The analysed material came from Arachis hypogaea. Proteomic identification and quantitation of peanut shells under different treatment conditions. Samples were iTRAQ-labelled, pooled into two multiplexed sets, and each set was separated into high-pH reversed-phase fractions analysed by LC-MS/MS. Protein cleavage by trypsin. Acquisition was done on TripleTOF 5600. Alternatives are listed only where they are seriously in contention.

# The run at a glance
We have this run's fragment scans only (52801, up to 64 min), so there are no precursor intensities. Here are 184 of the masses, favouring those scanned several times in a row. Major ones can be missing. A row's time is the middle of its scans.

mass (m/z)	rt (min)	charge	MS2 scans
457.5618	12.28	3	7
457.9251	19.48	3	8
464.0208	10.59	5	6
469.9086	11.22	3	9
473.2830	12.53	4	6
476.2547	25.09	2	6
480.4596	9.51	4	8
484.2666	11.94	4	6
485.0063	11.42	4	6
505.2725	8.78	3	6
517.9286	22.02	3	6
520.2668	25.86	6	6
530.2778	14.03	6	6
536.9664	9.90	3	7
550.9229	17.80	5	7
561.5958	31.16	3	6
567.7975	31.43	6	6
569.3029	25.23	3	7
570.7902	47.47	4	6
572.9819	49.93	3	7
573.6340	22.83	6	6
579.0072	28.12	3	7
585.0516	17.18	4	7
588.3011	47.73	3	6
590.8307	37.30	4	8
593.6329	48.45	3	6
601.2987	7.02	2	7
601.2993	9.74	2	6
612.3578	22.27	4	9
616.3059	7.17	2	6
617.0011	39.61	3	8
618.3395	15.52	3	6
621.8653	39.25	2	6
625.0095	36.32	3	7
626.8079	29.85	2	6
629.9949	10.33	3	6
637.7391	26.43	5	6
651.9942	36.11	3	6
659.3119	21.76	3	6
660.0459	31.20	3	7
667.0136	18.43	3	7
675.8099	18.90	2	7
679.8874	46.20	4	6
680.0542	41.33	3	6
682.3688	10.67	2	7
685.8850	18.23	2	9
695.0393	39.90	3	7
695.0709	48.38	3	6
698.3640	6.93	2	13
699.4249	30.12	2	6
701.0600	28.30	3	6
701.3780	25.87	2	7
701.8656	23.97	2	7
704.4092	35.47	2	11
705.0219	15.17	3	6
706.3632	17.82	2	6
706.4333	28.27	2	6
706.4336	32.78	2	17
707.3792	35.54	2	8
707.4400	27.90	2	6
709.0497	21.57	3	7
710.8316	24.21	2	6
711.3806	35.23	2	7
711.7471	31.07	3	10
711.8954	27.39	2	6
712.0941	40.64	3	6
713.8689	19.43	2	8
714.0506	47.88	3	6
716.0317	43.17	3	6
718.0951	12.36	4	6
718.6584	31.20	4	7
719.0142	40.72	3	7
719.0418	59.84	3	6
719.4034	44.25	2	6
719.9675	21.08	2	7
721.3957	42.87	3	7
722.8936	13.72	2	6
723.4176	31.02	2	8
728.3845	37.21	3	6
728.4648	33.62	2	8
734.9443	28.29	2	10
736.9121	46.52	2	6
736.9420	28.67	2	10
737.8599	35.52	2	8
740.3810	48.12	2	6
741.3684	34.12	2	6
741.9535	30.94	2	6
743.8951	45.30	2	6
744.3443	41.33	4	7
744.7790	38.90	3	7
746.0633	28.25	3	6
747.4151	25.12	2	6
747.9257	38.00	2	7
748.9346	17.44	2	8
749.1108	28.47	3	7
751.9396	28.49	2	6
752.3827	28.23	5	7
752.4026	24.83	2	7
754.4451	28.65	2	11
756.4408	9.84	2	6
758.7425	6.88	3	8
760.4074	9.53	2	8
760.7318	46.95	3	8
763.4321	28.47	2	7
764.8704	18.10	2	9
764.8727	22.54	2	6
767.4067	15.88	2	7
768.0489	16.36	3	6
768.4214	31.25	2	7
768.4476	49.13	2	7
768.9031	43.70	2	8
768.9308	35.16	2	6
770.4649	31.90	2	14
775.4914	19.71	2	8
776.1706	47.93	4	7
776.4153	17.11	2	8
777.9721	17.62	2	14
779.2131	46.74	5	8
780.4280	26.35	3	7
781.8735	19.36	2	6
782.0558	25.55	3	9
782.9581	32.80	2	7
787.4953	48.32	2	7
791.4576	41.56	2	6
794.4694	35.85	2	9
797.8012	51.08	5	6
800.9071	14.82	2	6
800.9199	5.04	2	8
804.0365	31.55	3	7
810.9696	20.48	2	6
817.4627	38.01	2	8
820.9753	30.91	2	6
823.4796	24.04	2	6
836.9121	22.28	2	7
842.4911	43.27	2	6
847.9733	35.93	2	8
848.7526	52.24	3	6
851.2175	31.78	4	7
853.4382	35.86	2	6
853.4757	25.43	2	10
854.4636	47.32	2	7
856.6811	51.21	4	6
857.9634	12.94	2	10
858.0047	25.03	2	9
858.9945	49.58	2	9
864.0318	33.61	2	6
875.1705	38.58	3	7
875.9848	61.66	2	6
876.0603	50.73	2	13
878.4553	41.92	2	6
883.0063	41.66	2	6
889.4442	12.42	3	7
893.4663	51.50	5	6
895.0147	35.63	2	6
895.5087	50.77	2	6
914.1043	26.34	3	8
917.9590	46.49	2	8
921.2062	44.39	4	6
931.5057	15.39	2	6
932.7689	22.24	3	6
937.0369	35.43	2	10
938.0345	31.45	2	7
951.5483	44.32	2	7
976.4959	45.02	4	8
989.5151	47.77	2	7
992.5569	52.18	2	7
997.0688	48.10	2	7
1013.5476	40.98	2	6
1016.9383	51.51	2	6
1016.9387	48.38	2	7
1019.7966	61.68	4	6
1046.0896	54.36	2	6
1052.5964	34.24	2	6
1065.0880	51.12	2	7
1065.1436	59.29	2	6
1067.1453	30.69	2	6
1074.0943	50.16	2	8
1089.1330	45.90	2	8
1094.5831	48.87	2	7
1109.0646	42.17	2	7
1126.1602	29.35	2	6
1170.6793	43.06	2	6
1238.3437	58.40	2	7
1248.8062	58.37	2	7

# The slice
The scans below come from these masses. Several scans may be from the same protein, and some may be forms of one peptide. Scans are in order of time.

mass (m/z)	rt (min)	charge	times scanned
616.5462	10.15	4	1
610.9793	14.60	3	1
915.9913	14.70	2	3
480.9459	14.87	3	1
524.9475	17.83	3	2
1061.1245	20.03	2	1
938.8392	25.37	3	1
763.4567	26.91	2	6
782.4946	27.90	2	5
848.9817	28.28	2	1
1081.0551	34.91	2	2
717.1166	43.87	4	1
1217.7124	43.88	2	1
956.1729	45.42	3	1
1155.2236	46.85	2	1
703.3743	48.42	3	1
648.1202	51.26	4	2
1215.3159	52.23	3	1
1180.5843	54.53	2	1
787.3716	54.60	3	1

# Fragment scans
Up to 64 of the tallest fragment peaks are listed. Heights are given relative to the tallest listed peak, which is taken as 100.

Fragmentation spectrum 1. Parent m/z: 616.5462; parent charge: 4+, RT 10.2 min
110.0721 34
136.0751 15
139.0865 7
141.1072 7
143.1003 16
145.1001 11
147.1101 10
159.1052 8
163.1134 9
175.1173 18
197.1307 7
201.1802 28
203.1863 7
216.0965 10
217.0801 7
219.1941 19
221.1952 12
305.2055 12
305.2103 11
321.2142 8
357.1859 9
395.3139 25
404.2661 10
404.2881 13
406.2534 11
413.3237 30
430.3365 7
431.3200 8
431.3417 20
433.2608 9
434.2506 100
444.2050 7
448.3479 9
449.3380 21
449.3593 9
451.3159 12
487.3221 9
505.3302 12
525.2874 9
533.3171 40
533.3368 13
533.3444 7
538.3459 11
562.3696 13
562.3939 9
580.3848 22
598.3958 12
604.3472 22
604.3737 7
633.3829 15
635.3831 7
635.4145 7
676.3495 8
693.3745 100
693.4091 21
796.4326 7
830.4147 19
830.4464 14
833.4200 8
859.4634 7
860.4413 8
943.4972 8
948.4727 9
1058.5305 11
ID: [iTRAQ8plex]-EVAGGDDESQIDIHPAVNHR
Conf.: good, 90%
Peak identities: 175.1173 = y1+; 525.2874 = y4+; 693.3745 = y6+; 830.4464 = y7+; 943.4972 = y8+; 1058.5305 = y9+; 434.2506 = b1+; 533.3171 = b2+; 604.3472 = b3+; 833.4200 = b6+; 676.3495 = y6-NH3+; 406.2534 = a1+; 505.3302 = a2+; 444.2050 = internal SQID; 110.0721 = immonium H; 305.2103 = cleaved tag

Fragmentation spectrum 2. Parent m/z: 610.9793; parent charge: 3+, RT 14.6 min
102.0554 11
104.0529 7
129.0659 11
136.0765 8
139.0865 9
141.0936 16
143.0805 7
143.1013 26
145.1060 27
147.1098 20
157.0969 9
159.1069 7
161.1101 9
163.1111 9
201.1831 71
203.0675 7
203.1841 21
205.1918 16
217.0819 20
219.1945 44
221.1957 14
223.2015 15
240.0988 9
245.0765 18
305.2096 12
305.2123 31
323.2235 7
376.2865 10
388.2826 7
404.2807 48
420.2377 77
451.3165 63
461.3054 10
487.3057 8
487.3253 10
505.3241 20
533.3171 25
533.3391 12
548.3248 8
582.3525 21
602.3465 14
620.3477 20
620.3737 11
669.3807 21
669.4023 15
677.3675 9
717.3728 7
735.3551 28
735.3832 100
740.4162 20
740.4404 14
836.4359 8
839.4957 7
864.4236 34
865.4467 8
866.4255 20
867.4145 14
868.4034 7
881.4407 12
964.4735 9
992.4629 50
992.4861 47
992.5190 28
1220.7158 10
ID: [iTRAQ8plex]-DLSDEQVASMK[iTRAQ8plex]
Conf.: firm, 99%
Peak identities: 451.3165 = y1+; 582.3525 = y2+; 669.3807 = y3+; 740.4162 = y4+; 839.4957 = y5+; 420.2377 = b1+; 533.3171 = b2+; 620.3477 = b3+; 735.3832 = b4+; 864.4236 = b5+; 992.4861 = b6+; 602.3465 = b3-H2O+; 717.3728 = b4-H2O+; 505.3241 = a2+; 102.0554 = immonium E; 104.0529 = immonium M; 305.2123 = cleaved tag

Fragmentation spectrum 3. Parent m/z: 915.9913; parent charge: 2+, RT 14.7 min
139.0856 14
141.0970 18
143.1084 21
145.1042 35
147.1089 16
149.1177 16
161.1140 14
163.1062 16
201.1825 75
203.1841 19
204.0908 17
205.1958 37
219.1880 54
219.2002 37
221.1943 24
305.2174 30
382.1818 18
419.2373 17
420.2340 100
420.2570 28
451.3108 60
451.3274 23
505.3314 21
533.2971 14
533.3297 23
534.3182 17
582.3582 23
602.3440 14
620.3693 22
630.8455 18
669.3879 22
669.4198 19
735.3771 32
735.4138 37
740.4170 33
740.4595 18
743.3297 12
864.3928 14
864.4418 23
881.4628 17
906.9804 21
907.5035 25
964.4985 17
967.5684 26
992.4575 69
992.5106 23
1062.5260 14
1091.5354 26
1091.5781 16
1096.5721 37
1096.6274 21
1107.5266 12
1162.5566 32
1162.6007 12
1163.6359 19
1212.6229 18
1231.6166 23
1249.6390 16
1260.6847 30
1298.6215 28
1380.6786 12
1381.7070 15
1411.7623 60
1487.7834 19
The same neutral mass as scan 2, in a different charge state and at about the same time. The peaks in common include that scan's b1+, b2+, b4+, b5+, y1+, y2+, y3+ and y4+.
ID: [iTRAQ8plex]-DLSDEQVASMK[iTRAQ8plex]
Conf.: firm, 99%
Peak identities: 451.3108 = y1+; 582.3582 = y2+; 669.3879 = y3+; 740.4170 = y4+; 420.2570 = y5++; 967.5684 = y6+; 1096.6274 = y7+; 1411.7623 = y10+; 420.2340 = b1+; 533.3297 = b2+; 620.3693 = b3+; 735.3771 = b4+; 864.4418 = b5+; 992.5106 = b6+; 1091.5354 = b7+; 1162.6007 = b8+; 1249.6390 = b9+; 1380.6786 = b10+; 602.3440 = b3-H2O+; 1231.6166 = b9-H2O+; 505.3314 = a2+; 964.4985 = a6+; 906.9804 = precursor-H2O++; 907.5035 = precursor-NH3++; 305.2174 = cleaved tag

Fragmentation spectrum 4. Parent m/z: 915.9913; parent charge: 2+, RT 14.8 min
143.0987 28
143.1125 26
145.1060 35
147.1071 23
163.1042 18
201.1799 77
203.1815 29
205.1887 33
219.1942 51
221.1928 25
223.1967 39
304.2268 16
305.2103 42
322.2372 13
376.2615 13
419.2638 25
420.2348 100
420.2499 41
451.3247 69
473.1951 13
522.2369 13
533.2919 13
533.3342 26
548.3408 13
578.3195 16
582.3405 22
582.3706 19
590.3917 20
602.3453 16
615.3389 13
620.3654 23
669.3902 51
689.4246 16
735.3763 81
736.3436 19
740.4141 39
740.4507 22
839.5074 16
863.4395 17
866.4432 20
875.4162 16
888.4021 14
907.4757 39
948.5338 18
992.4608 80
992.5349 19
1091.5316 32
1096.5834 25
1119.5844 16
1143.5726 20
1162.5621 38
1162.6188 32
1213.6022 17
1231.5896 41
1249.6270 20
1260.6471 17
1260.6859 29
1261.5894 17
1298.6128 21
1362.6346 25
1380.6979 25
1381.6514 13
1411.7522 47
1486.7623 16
Same precursor as scan 3 and at about the same time. Shared peaks include that scan's b3+, b4+, b7+, b9+, y3+, y4+, y5++ and y10+.
ID: [iTRAQ8plex]-DLSDEQVASMK[iTRAQ8plex]
Conf.: firm, 98%
Peak identities: 451.3247 = y1+; 669.3902 = y3+; 740.4141 = y4+; 839.5074 = y5+; 420.2499 = y5++; 1096.5834 = y7+; 1411.7522 = y10+; 420.2348 = b1+; 533.3342 = b2+; 620.3654 = b3+; 735.3763 = b4+; 1091.5316 = b7+; 1249.6270 = b9+; 602.3453 = b3-H2O+; 1231.5896 = b9-H2O+; 1362.6346 = b10-H2O+; 907.4757 = precursor-NH3++; 305.2103 = cleaved tag

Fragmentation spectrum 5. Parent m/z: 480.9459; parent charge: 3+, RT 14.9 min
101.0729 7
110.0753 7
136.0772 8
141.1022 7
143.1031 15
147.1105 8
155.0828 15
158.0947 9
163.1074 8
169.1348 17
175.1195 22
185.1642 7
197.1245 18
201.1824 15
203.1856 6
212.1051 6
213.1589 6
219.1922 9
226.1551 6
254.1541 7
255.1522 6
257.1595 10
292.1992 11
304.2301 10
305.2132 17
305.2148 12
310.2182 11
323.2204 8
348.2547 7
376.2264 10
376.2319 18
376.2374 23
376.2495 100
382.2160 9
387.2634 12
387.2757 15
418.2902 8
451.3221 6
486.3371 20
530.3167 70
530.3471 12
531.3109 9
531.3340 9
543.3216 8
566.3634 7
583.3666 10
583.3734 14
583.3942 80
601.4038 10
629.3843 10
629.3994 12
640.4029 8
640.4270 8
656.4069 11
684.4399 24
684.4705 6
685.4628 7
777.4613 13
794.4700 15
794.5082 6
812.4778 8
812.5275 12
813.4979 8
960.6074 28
ID: [iTRAQ8plex]-EPNGRPLVVR
Conf.: good, 90%
Peak identities: 175.1195 = y1+; 486.3371 = y4+; 583.3942 = y5+; 292.1992 = y5++; 531.3109 = b2+; 158.0947 = y1-NH3+; 257.1595 = y2-NH3+; 566.3634 = y5-NH3+; 305.2132 = cleaved tag

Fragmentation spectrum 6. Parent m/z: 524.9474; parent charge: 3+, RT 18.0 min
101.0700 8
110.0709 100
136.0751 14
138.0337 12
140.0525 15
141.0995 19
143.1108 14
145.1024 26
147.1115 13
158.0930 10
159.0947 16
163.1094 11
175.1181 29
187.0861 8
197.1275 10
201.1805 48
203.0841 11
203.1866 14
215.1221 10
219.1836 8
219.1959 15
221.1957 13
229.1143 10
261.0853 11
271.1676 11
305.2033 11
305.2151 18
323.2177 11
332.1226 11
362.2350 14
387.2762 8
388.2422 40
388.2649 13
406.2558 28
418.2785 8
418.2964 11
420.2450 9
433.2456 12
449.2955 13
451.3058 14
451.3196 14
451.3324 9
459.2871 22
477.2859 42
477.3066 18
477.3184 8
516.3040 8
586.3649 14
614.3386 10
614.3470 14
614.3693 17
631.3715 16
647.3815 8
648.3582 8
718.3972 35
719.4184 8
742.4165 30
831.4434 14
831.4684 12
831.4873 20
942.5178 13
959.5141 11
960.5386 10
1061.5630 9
ID: no reliable match

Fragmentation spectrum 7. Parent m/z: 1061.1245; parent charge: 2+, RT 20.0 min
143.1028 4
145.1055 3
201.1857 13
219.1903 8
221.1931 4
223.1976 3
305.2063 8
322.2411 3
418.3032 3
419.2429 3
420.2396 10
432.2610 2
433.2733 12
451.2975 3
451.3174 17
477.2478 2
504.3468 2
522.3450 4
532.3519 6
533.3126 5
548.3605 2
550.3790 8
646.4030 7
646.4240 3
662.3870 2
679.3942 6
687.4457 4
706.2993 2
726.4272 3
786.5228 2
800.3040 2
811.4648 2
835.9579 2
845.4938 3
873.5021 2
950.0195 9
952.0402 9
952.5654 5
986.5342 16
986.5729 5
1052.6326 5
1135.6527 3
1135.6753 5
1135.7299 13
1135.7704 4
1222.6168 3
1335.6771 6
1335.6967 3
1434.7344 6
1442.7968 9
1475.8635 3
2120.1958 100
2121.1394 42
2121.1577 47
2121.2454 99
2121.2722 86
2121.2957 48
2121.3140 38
ID: [iTRAQ8plex]-DLIGK[iTRAQ8plex]PYGFAK[iTRAQ8plex]
Conf.: good, 90%
Peak identities: 451.3174 = y1+; 522.3450 = y2+; 986.5729 = y6+; 1475.8635 = y8+; 420.2396 = b1+; 646.4030 = b3+; 1135.7299 = b5+; 504.3468 = y2-H2O+; 1052.6326 = precursor-NH3++; 2121.2722 = precursor+

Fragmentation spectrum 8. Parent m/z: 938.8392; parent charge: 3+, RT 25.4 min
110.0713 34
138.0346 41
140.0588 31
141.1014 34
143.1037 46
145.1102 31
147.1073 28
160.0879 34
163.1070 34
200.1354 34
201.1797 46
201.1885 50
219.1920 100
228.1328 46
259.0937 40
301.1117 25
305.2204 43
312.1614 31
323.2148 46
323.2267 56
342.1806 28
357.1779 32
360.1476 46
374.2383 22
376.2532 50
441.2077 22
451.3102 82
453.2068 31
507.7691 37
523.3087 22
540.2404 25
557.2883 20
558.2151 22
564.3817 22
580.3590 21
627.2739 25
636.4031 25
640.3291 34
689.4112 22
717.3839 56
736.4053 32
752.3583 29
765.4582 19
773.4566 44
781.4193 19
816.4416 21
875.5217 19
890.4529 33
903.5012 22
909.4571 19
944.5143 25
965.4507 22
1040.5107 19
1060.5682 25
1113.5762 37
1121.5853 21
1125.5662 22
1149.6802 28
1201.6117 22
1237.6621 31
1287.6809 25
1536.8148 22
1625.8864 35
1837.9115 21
ID: NIETVQGANVYPAAQQMLIHQGK[iTRAQ8plex]
Conf.: fair, 80%
Peak identities: 451.3102 = y1+; 636.4031 = y3+; 773.4566 = y4+; 1625.8864 = y12+; 944.5143 = y14++; 228.1328 = b2+; 357.1779 = b3+; 557.2883 = b5+; 909.4571 = b9-H2O+; 200.1354 = a2+; 110.0713 = immonium H

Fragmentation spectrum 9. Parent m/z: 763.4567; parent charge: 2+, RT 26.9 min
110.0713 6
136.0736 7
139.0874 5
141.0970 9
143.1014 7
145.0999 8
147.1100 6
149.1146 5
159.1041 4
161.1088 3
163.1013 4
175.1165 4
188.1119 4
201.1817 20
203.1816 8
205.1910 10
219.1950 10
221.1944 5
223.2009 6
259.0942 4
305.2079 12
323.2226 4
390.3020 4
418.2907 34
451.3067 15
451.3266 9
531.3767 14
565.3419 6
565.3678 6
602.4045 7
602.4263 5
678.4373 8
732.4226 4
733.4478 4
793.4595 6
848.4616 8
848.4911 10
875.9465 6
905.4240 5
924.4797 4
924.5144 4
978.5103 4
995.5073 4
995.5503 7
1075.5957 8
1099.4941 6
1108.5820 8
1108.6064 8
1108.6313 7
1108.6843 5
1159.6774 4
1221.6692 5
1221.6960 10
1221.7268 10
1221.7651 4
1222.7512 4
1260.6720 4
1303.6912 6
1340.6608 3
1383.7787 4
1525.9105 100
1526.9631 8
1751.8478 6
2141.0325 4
ID: [iTRAQ8plex]-ILAMDINK[iTRAQ8plex]
Conf.: firm, 99%
Peak identities: 451.3266 = y1+; 565.3678 = y2+; 678.4373 = y3+; 793.4595 = y4+; 924.5144 = y5+; 995.5503 = y6+; 1108.6313 = y7+; 418.2907 = b1+; 531.3767 = b2+; 602.4263 = b3+; 733.4478 = b4+; 848.4911 = b5+; 1075.5957 = b7+; 978.5103 = y6-NH3+; 390.3020 = a1+; 1525.9105 = precursor+

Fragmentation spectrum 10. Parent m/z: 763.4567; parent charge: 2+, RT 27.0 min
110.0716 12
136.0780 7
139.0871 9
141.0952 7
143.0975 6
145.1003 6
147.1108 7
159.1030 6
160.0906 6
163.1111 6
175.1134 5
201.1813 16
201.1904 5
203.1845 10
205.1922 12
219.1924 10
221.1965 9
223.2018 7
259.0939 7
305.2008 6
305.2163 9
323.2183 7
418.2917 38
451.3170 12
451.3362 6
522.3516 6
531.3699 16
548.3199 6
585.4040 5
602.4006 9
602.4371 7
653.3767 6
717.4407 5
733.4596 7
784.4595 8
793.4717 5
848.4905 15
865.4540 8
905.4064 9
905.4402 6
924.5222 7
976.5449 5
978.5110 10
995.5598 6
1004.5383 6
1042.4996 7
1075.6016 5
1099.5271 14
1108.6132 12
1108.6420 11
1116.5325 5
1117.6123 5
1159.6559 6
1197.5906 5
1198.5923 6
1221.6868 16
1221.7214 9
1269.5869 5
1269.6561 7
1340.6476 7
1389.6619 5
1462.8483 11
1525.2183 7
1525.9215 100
Same precursor as scan 9 and at about the same time. Recurring here: that scan's b4+, b5+, b7+, y1+, y4+, y5+, y6+ and y7+.
ID: [iTRAQ8plex]-ILAMDINK[iTRAQ8plex]
Conf.: firm, 99%
Peak identities: 451.3170 = y1+; 793.4717 = y4+; 924.5222 = y5+; 995.5598 = y6+; 1108.6420 = y7+; 418.2917 = b1+; 733.4596 = b4+; 848.4905 = b5+; 1075.6016 = b7+; 978.5110 = y6-NH3+; 1525.9215 = precursor+

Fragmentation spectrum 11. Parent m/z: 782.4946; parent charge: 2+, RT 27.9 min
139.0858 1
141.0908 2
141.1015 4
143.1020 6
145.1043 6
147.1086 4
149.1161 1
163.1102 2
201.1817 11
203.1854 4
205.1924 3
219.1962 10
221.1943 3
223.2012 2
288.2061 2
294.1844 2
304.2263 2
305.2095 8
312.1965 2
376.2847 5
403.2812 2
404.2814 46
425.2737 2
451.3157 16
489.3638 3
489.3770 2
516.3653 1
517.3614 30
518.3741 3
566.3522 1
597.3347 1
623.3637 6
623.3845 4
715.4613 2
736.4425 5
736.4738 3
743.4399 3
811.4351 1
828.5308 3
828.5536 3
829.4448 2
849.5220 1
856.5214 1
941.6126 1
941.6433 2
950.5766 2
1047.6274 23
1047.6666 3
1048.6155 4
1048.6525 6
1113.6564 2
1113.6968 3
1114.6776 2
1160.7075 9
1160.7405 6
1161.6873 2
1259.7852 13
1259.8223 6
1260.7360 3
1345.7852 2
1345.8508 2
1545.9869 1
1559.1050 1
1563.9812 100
ID: [iTRAQ8plex]-VLPTIIGDK[iTRAQ8plex]
Conf.: firm, 99%
Peak identities: 451.3157 = y1+; 566.3522 = y2+; 623.3637 = y3+; 736.4425 = y4+; 849.5220 = y5+; 425.2737 = y5++; 950.5766 = y6+; 1047.6274 = y7+; 1160.7075 = y8+; 404.2814 = b1+; 517.3614 = b2+; 715.4613 = b4+; 828.5536 = b5+; 941.6433 = b6+; 1113.6968 = b8+; 376.2847 = a1+; 489.3638 = a2+; 1563.9812 = precursor+; 305.2095 = cleaved tag

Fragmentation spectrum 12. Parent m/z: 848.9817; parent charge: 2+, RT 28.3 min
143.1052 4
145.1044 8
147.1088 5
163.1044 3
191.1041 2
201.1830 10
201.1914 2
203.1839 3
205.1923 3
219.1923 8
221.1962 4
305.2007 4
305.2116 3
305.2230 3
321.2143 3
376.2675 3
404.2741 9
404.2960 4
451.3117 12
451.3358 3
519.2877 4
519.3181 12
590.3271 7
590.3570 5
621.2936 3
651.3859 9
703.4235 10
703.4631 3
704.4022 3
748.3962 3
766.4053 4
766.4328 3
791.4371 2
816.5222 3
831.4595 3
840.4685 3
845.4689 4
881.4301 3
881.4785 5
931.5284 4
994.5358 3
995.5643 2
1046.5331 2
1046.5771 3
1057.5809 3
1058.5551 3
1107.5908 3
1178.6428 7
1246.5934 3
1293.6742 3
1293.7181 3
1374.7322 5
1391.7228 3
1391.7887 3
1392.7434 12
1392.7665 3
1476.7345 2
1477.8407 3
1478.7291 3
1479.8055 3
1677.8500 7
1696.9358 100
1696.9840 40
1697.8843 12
ID: [iTRAQ8plex]-VDAILDDAEK[iTRAQ8plex]
Conf.: firm, 99%
Peak identities: 451.3117 = y1+; 651.3859 = y3+; 766.4328 = y4+; 881.4301 = y5+; 994.5358 = y6+; 1107.5908 = y7+; 1178.6428 = y8+; 1293.6742 = y9+; 404.2741 = b1+; 519.3181 = b2+; 703.4235 = b4+; 816.5222 = b5+; 931.5284 = b6+; 1046.5771 = b7+; 748.3962 = y4-H2O+; 840.4685 = precursor-NH3++; 1696.9358 = precursor+; 305.2116 = cleaved tag

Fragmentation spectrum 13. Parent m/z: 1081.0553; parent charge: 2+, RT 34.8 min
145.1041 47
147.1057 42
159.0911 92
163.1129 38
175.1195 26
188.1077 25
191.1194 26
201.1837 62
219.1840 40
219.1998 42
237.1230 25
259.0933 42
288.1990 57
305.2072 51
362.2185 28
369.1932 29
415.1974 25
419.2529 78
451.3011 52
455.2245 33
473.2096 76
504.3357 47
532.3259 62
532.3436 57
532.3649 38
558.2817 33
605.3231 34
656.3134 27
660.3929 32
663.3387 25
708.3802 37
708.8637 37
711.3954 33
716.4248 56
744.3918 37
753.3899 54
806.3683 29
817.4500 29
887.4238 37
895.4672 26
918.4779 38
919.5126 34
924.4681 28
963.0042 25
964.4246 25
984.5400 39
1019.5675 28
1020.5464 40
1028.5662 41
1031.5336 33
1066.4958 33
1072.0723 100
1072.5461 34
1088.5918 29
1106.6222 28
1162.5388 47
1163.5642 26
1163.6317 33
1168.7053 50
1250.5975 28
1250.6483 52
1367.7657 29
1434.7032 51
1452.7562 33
ID: [iTRAQ8plex]-NLPSTTTSGSTTASGWAAF
Conf.: good, 90%
Peak identities: 237.1230 = y2+; 419.2529 = b1+; 532.3436 = b2+; 716.4248 = b4+; 1019.5675 = b7+; 1163.6317 = b9+; 1250.6483 = b10+; 1452.7562 = b12+; 1088.5918 = b8-H2O+; 504.3357 = a2+; 1072.5461 = precursor-NH3++; 159.0911 = immonium W

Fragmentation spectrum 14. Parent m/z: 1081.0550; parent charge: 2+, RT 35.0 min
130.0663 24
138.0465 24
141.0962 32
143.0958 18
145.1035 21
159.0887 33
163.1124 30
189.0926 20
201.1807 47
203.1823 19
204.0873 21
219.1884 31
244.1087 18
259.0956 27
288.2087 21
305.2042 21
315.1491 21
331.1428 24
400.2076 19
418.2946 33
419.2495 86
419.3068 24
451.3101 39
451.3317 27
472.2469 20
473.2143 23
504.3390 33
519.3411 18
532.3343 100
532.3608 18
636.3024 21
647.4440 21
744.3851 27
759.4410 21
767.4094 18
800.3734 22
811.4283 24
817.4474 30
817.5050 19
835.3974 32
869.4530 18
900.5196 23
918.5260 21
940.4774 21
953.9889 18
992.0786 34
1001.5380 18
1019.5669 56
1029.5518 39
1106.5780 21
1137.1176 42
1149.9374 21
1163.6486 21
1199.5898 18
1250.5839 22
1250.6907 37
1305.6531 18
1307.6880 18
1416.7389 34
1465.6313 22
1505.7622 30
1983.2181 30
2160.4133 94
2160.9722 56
Same precursor as scan 13 and at about the same time. Shared peaks include scan 13's b1+, b2+ and b7+.
ID: [iTRAQ8plex]-NLPSTTTSGSTTASGWAAF
Conf.: good, 90%
Peak identities: 419.2495 = b1+; 532.3343 = b2+; 918.5260 = b6+; 1019.5669 = b7+; 1106.5780 = b8+; 900.5196 = b6-H2O+; 1001.5380 = b7-H2O+; 1505.7622 = b13-H2O+; 504.3390 = a2+; 159.0887 = immonium W

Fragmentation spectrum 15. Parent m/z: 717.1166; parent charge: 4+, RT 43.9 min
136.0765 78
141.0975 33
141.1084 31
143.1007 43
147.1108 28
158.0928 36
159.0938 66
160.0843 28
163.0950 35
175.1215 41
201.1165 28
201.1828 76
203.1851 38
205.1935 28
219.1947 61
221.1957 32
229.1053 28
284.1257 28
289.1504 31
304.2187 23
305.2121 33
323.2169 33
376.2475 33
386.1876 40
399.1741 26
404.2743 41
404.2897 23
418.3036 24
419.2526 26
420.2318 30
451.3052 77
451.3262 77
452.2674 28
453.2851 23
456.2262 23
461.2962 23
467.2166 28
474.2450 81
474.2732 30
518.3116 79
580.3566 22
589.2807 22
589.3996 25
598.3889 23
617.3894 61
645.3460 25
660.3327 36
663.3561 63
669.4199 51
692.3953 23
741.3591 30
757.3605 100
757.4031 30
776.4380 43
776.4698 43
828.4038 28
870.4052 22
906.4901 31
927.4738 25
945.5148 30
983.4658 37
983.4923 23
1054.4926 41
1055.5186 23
ID: [iTRAQ8plex]-VGGVIGYDNTLWN[Deamidated]GSVVAPADAPMR selected as M+1
Conf.: tentative, 50%
Competing matches: [iTRAQ8plex]-VGGVIGYDNTLWNGSVVAPADAPMR selected as M+2 (speculative, 20%); [iTRAQ8plex]-VGGVIGYDN[Deamidated]TLWNGSVVAPADAPMR selected as M+1 (speculative, 15%)
Peak identities (first sequence): 175.1215 = y1+; 474.2450 = y4+; 589.2807 = y5+; 757.3605 = y7+; 828.4038 = y8+; 927.4738 = y9+; 404.2743 = b1+; 461.2962 = b2+; 617.3894 = b4+; 158.0928 = y1-NH3+; 386.1876 = y3-NH3+; 136.0765 = immonium Y; 159.0938 = immonium W; 305.2121 = cleaved tag

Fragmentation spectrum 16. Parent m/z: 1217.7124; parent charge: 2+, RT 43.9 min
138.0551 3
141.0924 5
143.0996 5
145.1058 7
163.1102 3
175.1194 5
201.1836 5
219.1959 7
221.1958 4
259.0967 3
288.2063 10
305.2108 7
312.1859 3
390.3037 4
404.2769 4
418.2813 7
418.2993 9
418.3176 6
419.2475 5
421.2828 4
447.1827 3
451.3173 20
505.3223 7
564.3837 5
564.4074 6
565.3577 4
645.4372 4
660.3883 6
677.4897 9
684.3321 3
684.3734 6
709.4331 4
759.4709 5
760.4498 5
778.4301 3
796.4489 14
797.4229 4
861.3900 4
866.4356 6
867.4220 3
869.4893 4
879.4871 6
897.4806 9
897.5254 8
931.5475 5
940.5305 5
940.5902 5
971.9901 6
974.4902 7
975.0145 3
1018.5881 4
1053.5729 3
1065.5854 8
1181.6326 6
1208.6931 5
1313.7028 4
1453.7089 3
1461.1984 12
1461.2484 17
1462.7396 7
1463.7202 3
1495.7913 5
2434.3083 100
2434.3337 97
ID: [iTRAQ8plex]-ISGFSTPAFTSEEVLLK[iTRAQ8plex]
Conf.: firm, 99%
Peak identities: 451.3173 = y1+; 564.4074 = y2+; 677.4897 = y3+; 418.2993 = b1+; 505.3223 = b2+; 796.4489 = b5+; 897.4806 = b6+; 1065.5854 = b8+; 1313.7028 = b10+; 760.4498 = y11-H2O++; 778.4301 = b5-H2O+; 879.4871 = b6-H2O+; 390.3037 = a1+; 1208.6931 = precursor-H2O++; 305.2108 = cleaved tag

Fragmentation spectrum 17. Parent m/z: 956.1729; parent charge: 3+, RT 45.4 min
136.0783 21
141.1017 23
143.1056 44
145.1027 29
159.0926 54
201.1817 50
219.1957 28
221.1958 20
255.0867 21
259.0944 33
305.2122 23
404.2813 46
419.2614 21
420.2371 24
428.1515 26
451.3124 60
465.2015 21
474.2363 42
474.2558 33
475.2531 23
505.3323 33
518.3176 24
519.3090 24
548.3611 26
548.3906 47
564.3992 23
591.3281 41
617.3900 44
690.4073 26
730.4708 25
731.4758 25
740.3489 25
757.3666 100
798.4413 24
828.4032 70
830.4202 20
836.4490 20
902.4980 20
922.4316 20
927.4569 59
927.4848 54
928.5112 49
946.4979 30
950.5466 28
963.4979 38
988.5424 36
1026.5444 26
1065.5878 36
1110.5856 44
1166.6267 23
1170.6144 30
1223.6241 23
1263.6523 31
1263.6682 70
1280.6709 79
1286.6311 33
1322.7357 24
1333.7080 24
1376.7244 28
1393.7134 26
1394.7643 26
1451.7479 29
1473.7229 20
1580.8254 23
ID: [iTRAQ8plex]-VGGVIGYDNTLWNGSVVAPADAPMR selected as M+3
Conf.: tentative, 60%
Competing matches: [iTRAQ8plex]-VGGVIGYDNTLWN[Deamidated]GSVVAPADAPMR selected as M+2 (speculative, 35%)
Peak identities (first sequence): 474.2558 = y4+; 757.3666 = y7+; 828.4032 = y8+; 927.4848 = y9+; 1026.5444 = y10+; 1170.6144 = y12+; 404.2813 = b1+; 518.3176 = b3+; 617.3900 = b4+; 730.4708 = b5+; 950.5466 = b7+; 1065.5878 = b8+; 1280.6709 = b10+; 740.3489 = y7-NH3+; 1263.6523 = b10-NH3+; 1376.7244 = b11-NH3+; 136.0783 = immonium Y; 159.0926 = immonium W; 305.2122 = cleaved tag; 731.4758 = b5+ isotope

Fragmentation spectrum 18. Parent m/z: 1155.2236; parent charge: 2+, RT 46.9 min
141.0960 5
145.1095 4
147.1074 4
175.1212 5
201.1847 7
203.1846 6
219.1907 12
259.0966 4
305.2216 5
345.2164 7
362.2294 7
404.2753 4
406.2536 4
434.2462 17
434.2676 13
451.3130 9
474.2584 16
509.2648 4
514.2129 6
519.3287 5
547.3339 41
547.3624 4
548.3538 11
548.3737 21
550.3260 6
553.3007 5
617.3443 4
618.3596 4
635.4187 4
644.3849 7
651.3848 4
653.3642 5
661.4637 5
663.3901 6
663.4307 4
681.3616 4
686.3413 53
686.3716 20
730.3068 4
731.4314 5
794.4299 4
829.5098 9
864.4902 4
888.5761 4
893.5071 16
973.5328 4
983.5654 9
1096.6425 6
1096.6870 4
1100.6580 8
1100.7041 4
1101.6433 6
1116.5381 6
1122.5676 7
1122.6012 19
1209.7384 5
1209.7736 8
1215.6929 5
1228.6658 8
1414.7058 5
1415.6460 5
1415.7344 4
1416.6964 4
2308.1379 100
ID: [iTRAQ8plex]-EIPPELILPDNILPK[iTRAQ8plex]
Conf.: firm, 99%
Peak identities: 451.3130 = y1+; 548.3737 = y2+; 661.4637 = y3+; 888.5761 = y5+; 1100.6580 = y7+; 434.2462 = b1+; 547.3339 = b2+; 644.3849 = b3+; 983.5654 = b6+; 1096.6425 = b7+; 1209.7384 = b8+; 406.2536 = a1+

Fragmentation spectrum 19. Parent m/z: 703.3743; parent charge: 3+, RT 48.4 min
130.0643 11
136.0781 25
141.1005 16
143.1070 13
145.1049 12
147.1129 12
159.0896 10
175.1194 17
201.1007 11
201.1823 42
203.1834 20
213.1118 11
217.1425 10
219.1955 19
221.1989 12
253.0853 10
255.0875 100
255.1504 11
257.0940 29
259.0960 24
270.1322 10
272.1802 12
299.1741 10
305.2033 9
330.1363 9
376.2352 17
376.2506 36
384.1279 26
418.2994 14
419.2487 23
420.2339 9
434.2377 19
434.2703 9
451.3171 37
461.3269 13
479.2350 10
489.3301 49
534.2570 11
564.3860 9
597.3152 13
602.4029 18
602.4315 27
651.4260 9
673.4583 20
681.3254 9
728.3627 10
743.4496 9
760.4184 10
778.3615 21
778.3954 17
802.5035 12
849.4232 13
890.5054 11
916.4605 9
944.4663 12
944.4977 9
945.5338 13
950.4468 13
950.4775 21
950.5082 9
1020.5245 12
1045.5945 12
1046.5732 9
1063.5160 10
ID: [iTRAQ8plex]-AIIAEENLTAPFDFPR
Conf.: firm, 99%
Peak identities: 175.1194 = y1+; 534.2570 = y4+; 681.3254 = y5+; 778.3954 = y6+; 849.4232 = y7+; 950.4775 = y8+; 376.2506 = b1+; 489.3301 = b2+; 673.4583 = b4+; 802.5035 = b5+; 1045.5945 = b7+

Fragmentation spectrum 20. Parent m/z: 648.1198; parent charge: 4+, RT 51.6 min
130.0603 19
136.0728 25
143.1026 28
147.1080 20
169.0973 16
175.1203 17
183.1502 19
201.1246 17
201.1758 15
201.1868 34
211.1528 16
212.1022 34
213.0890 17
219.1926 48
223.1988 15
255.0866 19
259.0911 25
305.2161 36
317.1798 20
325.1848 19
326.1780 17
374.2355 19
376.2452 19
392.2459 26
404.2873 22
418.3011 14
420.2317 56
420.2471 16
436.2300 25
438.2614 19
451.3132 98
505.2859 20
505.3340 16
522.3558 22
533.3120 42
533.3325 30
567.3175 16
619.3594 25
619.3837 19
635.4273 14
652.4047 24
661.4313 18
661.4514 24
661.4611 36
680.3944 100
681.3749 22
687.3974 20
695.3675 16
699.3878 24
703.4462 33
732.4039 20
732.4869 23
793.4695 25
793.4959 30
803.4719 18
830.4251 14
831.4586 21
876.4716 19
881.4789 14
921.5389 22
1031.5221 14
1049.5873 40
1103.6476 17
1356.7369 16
ID: [iTRAQ8plex]-DIFLQQPNLLELEAPIK[iTRAQ8plex]
Conf.: firm, 99%
Peak identities: 451.3132 = y1+; 661.4514 = y3+; 732.4869 = y4+; 1103.6476 = y7+; 420.2471 = b1+; 533.3325 = b2+; 680.3944 = b3+; 793.4695 = b4+; 921.5389 = b5+; 1049.5873 = b6+; 1356.7369 = b9-NH3+; 392.2459 = a1+; 505.3340 = a2+; 652.4047 = a3+; 325.1848 = internal PNL

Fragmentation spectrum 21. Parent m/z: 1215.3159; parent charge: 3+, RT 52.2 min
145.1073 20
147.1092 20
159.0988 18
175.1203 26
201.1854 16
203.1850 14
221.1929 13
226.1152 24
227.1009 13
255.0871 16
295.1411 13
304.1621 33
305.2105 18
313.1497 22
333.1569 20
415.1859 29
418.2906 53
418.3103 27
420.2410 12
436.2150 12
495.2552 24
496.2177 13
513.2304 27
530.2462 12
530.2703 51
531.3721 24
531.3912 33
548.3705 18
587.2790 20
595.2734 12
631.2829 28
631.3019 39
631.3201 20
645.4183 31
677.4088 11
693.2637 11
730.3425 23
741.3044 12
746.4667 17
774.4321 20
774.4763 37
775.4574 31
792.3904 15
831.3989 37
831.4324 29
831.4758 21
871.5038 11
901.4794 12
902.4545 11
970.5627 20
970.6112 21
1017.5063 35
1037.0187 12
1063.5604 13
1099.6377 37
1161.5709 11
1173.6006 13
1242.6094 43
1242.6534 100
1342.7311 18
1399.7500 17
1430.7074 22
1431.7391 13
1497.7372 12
ID: [iTRAQ8plex]-LINEPVEGGEGNLFGQLAAGMPQSVTVTPEER
Conf.: good, 90%
Peak identities: 175.1203 = y1+; 304.1621 = y2+; 530.2703 = y4+; 631.3019 = y5+; 831.4324 = y7+; 1017.5063 = y9+; 1242.6534 = y11+; 1430.7074 = y13+; 418.2906 = b1+; 531.3721 = b2+; 645.4183 = b3+; 774.4763 = b4+; 871.5038 = b5+; 970.6112 = b6+; 1099.6377 = b7+; 1342.7311 = b10+; 1399.7500 = b11+; 415.1859 = y3-H2O+; 513.2304 = y4-NH3+; 333.1569 = internal FGQ

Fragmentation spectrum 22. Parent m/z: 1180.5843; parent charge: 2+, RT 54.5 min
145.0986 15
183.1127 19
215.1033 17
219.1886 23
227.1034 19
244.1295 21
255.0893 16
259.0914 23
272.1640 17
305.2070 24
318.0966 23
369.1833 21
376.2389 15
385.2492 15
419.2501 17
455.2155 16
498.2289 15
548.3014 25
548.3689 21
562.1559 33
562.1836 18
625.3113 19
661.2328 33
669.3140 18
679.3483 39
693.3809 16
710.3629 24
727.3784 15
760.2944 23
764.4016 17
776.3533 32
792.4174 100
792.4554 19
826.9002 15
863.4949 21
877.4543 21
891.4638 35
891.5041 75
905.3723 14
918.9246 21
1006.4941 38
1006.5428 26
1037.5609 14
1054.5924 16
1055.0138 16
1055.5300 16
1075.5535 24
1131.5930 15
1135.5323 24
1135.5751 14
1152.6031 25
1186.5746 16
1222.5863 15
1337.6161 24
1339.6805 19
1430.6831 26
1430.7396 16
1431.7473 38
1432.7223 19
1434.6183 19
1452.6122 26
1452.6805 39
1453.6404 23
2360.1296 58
ID: [iTRAQ8plex]-NEMIVDESDDVVDAVTAAY
Conf.: good, 90%
Peak identities: 419.2501 = b1+; 548.3014 = b2+; 679.3483 = b3+; 792.4174 = b4+; 891.5041 = b5+; 1135.5751 = b7+; 1222.5863 = b8+; 1337.6161 = b9+; 1434.6183 = b10-H2O+; 863.4949 = a5+; 2360.1296 = precursor+; 244.1295 = internal TAA; 318.0966 = internal SDD

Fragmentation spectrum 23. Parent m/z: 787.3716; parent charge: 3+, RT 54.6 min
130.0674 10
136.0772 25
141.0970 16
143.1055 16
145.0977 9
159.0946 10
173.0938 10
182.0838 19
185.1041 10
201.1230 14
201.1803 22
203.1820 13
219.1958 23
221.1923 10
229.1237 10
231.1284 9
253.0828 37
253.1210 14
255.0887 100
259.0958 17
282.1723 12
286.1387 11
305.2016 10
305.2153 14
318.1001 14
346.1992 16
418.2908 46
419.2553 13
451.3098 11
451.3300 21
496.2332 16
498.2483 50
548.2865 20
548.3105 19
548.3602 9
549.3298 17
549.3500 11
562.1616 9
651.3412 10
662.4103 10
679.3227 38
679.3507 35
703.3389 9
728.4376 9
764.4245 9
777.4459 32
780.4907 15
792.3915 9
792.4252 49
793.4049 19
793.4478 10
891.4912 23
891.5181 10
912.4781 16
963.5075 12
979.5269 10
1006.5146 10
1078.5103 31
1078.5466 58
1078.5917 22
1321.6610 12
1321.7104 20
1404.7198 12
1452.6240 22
The same neutral mass as scan 22, in a different charge state and at about the same time. Recurring here: scan 22's b1+, b3+, b4+ and b5+.
ID: [iTRAQ8plex]-NEMIVDESDDVVDAVTAAY
Conf.: good, 90%
Peak identities: 182.0838 = y1+; 253.1210 = y2+; 419.2553 = b1+; 679.3507 = b3+; 792.4252 = b4+; 891.4912 = b5+; 1006.5146 = b6+; 1452.6240 = b10+; 651.3412 = a3+; 764.4245 = a4+; 136.0772 = immonium Y; 305.2153 = cleaved tag

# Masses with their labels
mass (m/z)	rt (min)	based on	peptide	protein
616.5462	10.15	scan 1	[iTRAQ8plex]-EVAGGDDESQIDIHPAVNHR	NECAP PHear domain-containing protein (A0A445AF33)
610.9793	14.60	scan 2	[iTRAQ8plex]-DLSDEQVASMK[iTRAQ8plex]	EF-hand domain-containing protein (A0A444Z8W2)
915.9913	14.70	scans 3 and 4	[iTRAQ8plex]-DLSDEQVASMK[iTRAQ8plex]	EF-hand domain-containing protein (A0A444Z8W2)
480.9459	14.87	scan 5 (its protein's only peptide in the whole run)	[iTRAQ8plex]-EPNGRPLVVR	Aminotransferase-like plant mobile domain-containing protein (A0A445AM51) (rests on one peptide)
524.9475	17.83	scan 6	unlabelled	-
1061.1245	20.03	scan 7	[iTRAQ8plex]-DLIGK[iTRAQ8plex]PYGFAK[iTRAQ8plex]	Heat shock 70 kDa protein 17 (A0A445DKT8)
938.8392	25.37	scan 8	NIETVQGANVYPAAQQMLIHQGK[iTRAQ8plex] (uncertain)	Ubiquitin receptor RAD23 (A0A445BEN5), if the peptide is right
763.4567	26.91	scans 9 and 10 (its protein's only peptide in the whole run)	[iTRAQ8plex]-ILAMDINK[iTRAQ8plex]	caffeoyl-CoA O-methyltransferase (A0A445B6V5) (rests on one peptide)
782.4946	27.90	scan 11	[iTRAQ8plex]-VLPTIIGDK[iTRAQ8plex]	Gamma carbonic anhydrase 1 (A0A444YWV3)
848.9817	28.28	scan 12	[iTRAQ8plex]-VDAILDDAEK[iTRAQ8plex]	Heat shock 70 kDa protein 17 (A0A445DKT8)
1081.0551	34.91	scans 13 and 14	[iTRAQ8plex]-NLPSTTTSGSTTASGWAAF	NECAP PHear domain-containing protein (A0A445AF33)
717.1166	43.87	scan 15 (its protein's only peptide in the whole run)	[iTRAQ8plex]-VGGVIGYDNTLWN[Deamidated]GSVVAPADAPMR selected as M+1 (uncertain)	caffeoyl-CoA O-methyltransferase (A0A445B6V5) (rests on one peptide)
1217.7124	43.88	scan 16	[iTRAQ8plex]-ISGFSTPAFTSEEVLLK[iTRAQ8plex]	Heat shock 70 kDa protein 17 (A0A445DKT8)
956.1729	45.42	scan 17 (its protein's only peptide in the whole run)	[iTRAQ8plex]-VGGVIGYDNTLWNGSVVAPADAPMR selected as M+3 (uncertain)	caffeoyl-CoA O-methyltransferase (A0A445B6V5) (rests on one peptide)
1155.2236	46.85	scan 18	[iTRAQ8plex]-EIPPELILPDNILPK[iTRAQ8plex]	Gamma carbonic anhydrase 1 (A0A444YWV3)
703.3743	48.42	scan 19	[iTRAQ8plex]-AIIAEENLTAPFDFPR	EF-hand domain-containing protein (A0A444Z8W2)
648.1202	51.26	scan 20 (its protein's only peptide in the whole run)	[iTRAQ8plex]-DIFLQQPNLLELEAPIK[iTRAQ8plex]	Serine/threonine-protein phosphatase (A0A444YCZ5) (rests on one peptide)
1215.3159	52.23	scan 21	[iTRAQ8plex]-LINEPVEGGEGNLFGQLAAGMPQSVTVTPEER	Ubiquitin receptor RAD23 (A0A445BEN5)
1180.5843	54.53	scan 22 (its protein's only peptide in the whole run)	[iTRAQ8plex]-NEMIVDESDDVVDAVTAAY	ribonuclease Z (A0A444Y928) (rests on one peptide)
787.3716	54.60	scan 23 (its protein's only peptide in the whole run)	[iTRAQ8plex]-NEMIVDESDDVVDAVTAAY	ribonuclease Z (A0A444Y928) (rests on one peptide)

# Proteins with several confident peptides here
- Scans 1, 13 and 14: 2 peptides of NECAP PHear domain-containing protein (Ahy_B02g058672, A0A445AF33). These scans cover residues 142-161 and 306-324 of its 324 residues.
- Scans 2, 3, 4 and 19: 2 peptides of EF-hand domain-containing protein (Ahy_A05g025851, A0A444Z8W2). These scans cover residues 4-14 and 51-66 of its 147 residues.
- Scans 7, 12 and 16: 3 peptides of Heat shock 70 kDa protein 17 (Ahy_A04g021571, A0A445DKT8). These scans cover residues 97-107, 778-787 and 802-818 of its 901 residues.
- Scans 9, 10, 15 and 17: 2 peptides of caffeoyl-CoA O-methyltransferase (Ahy_A10g049222, A0A445B6V5). These scans cover residues 108-115 and 183-207 of its 248 residues.
- Scans 11 and 18: 2 peptides of Gamma carbonic anhydrase 1 (Ahy_B06g086132, A0A444YWV3). These scans cover residues 117-125 and 251-265 of its 273 residues.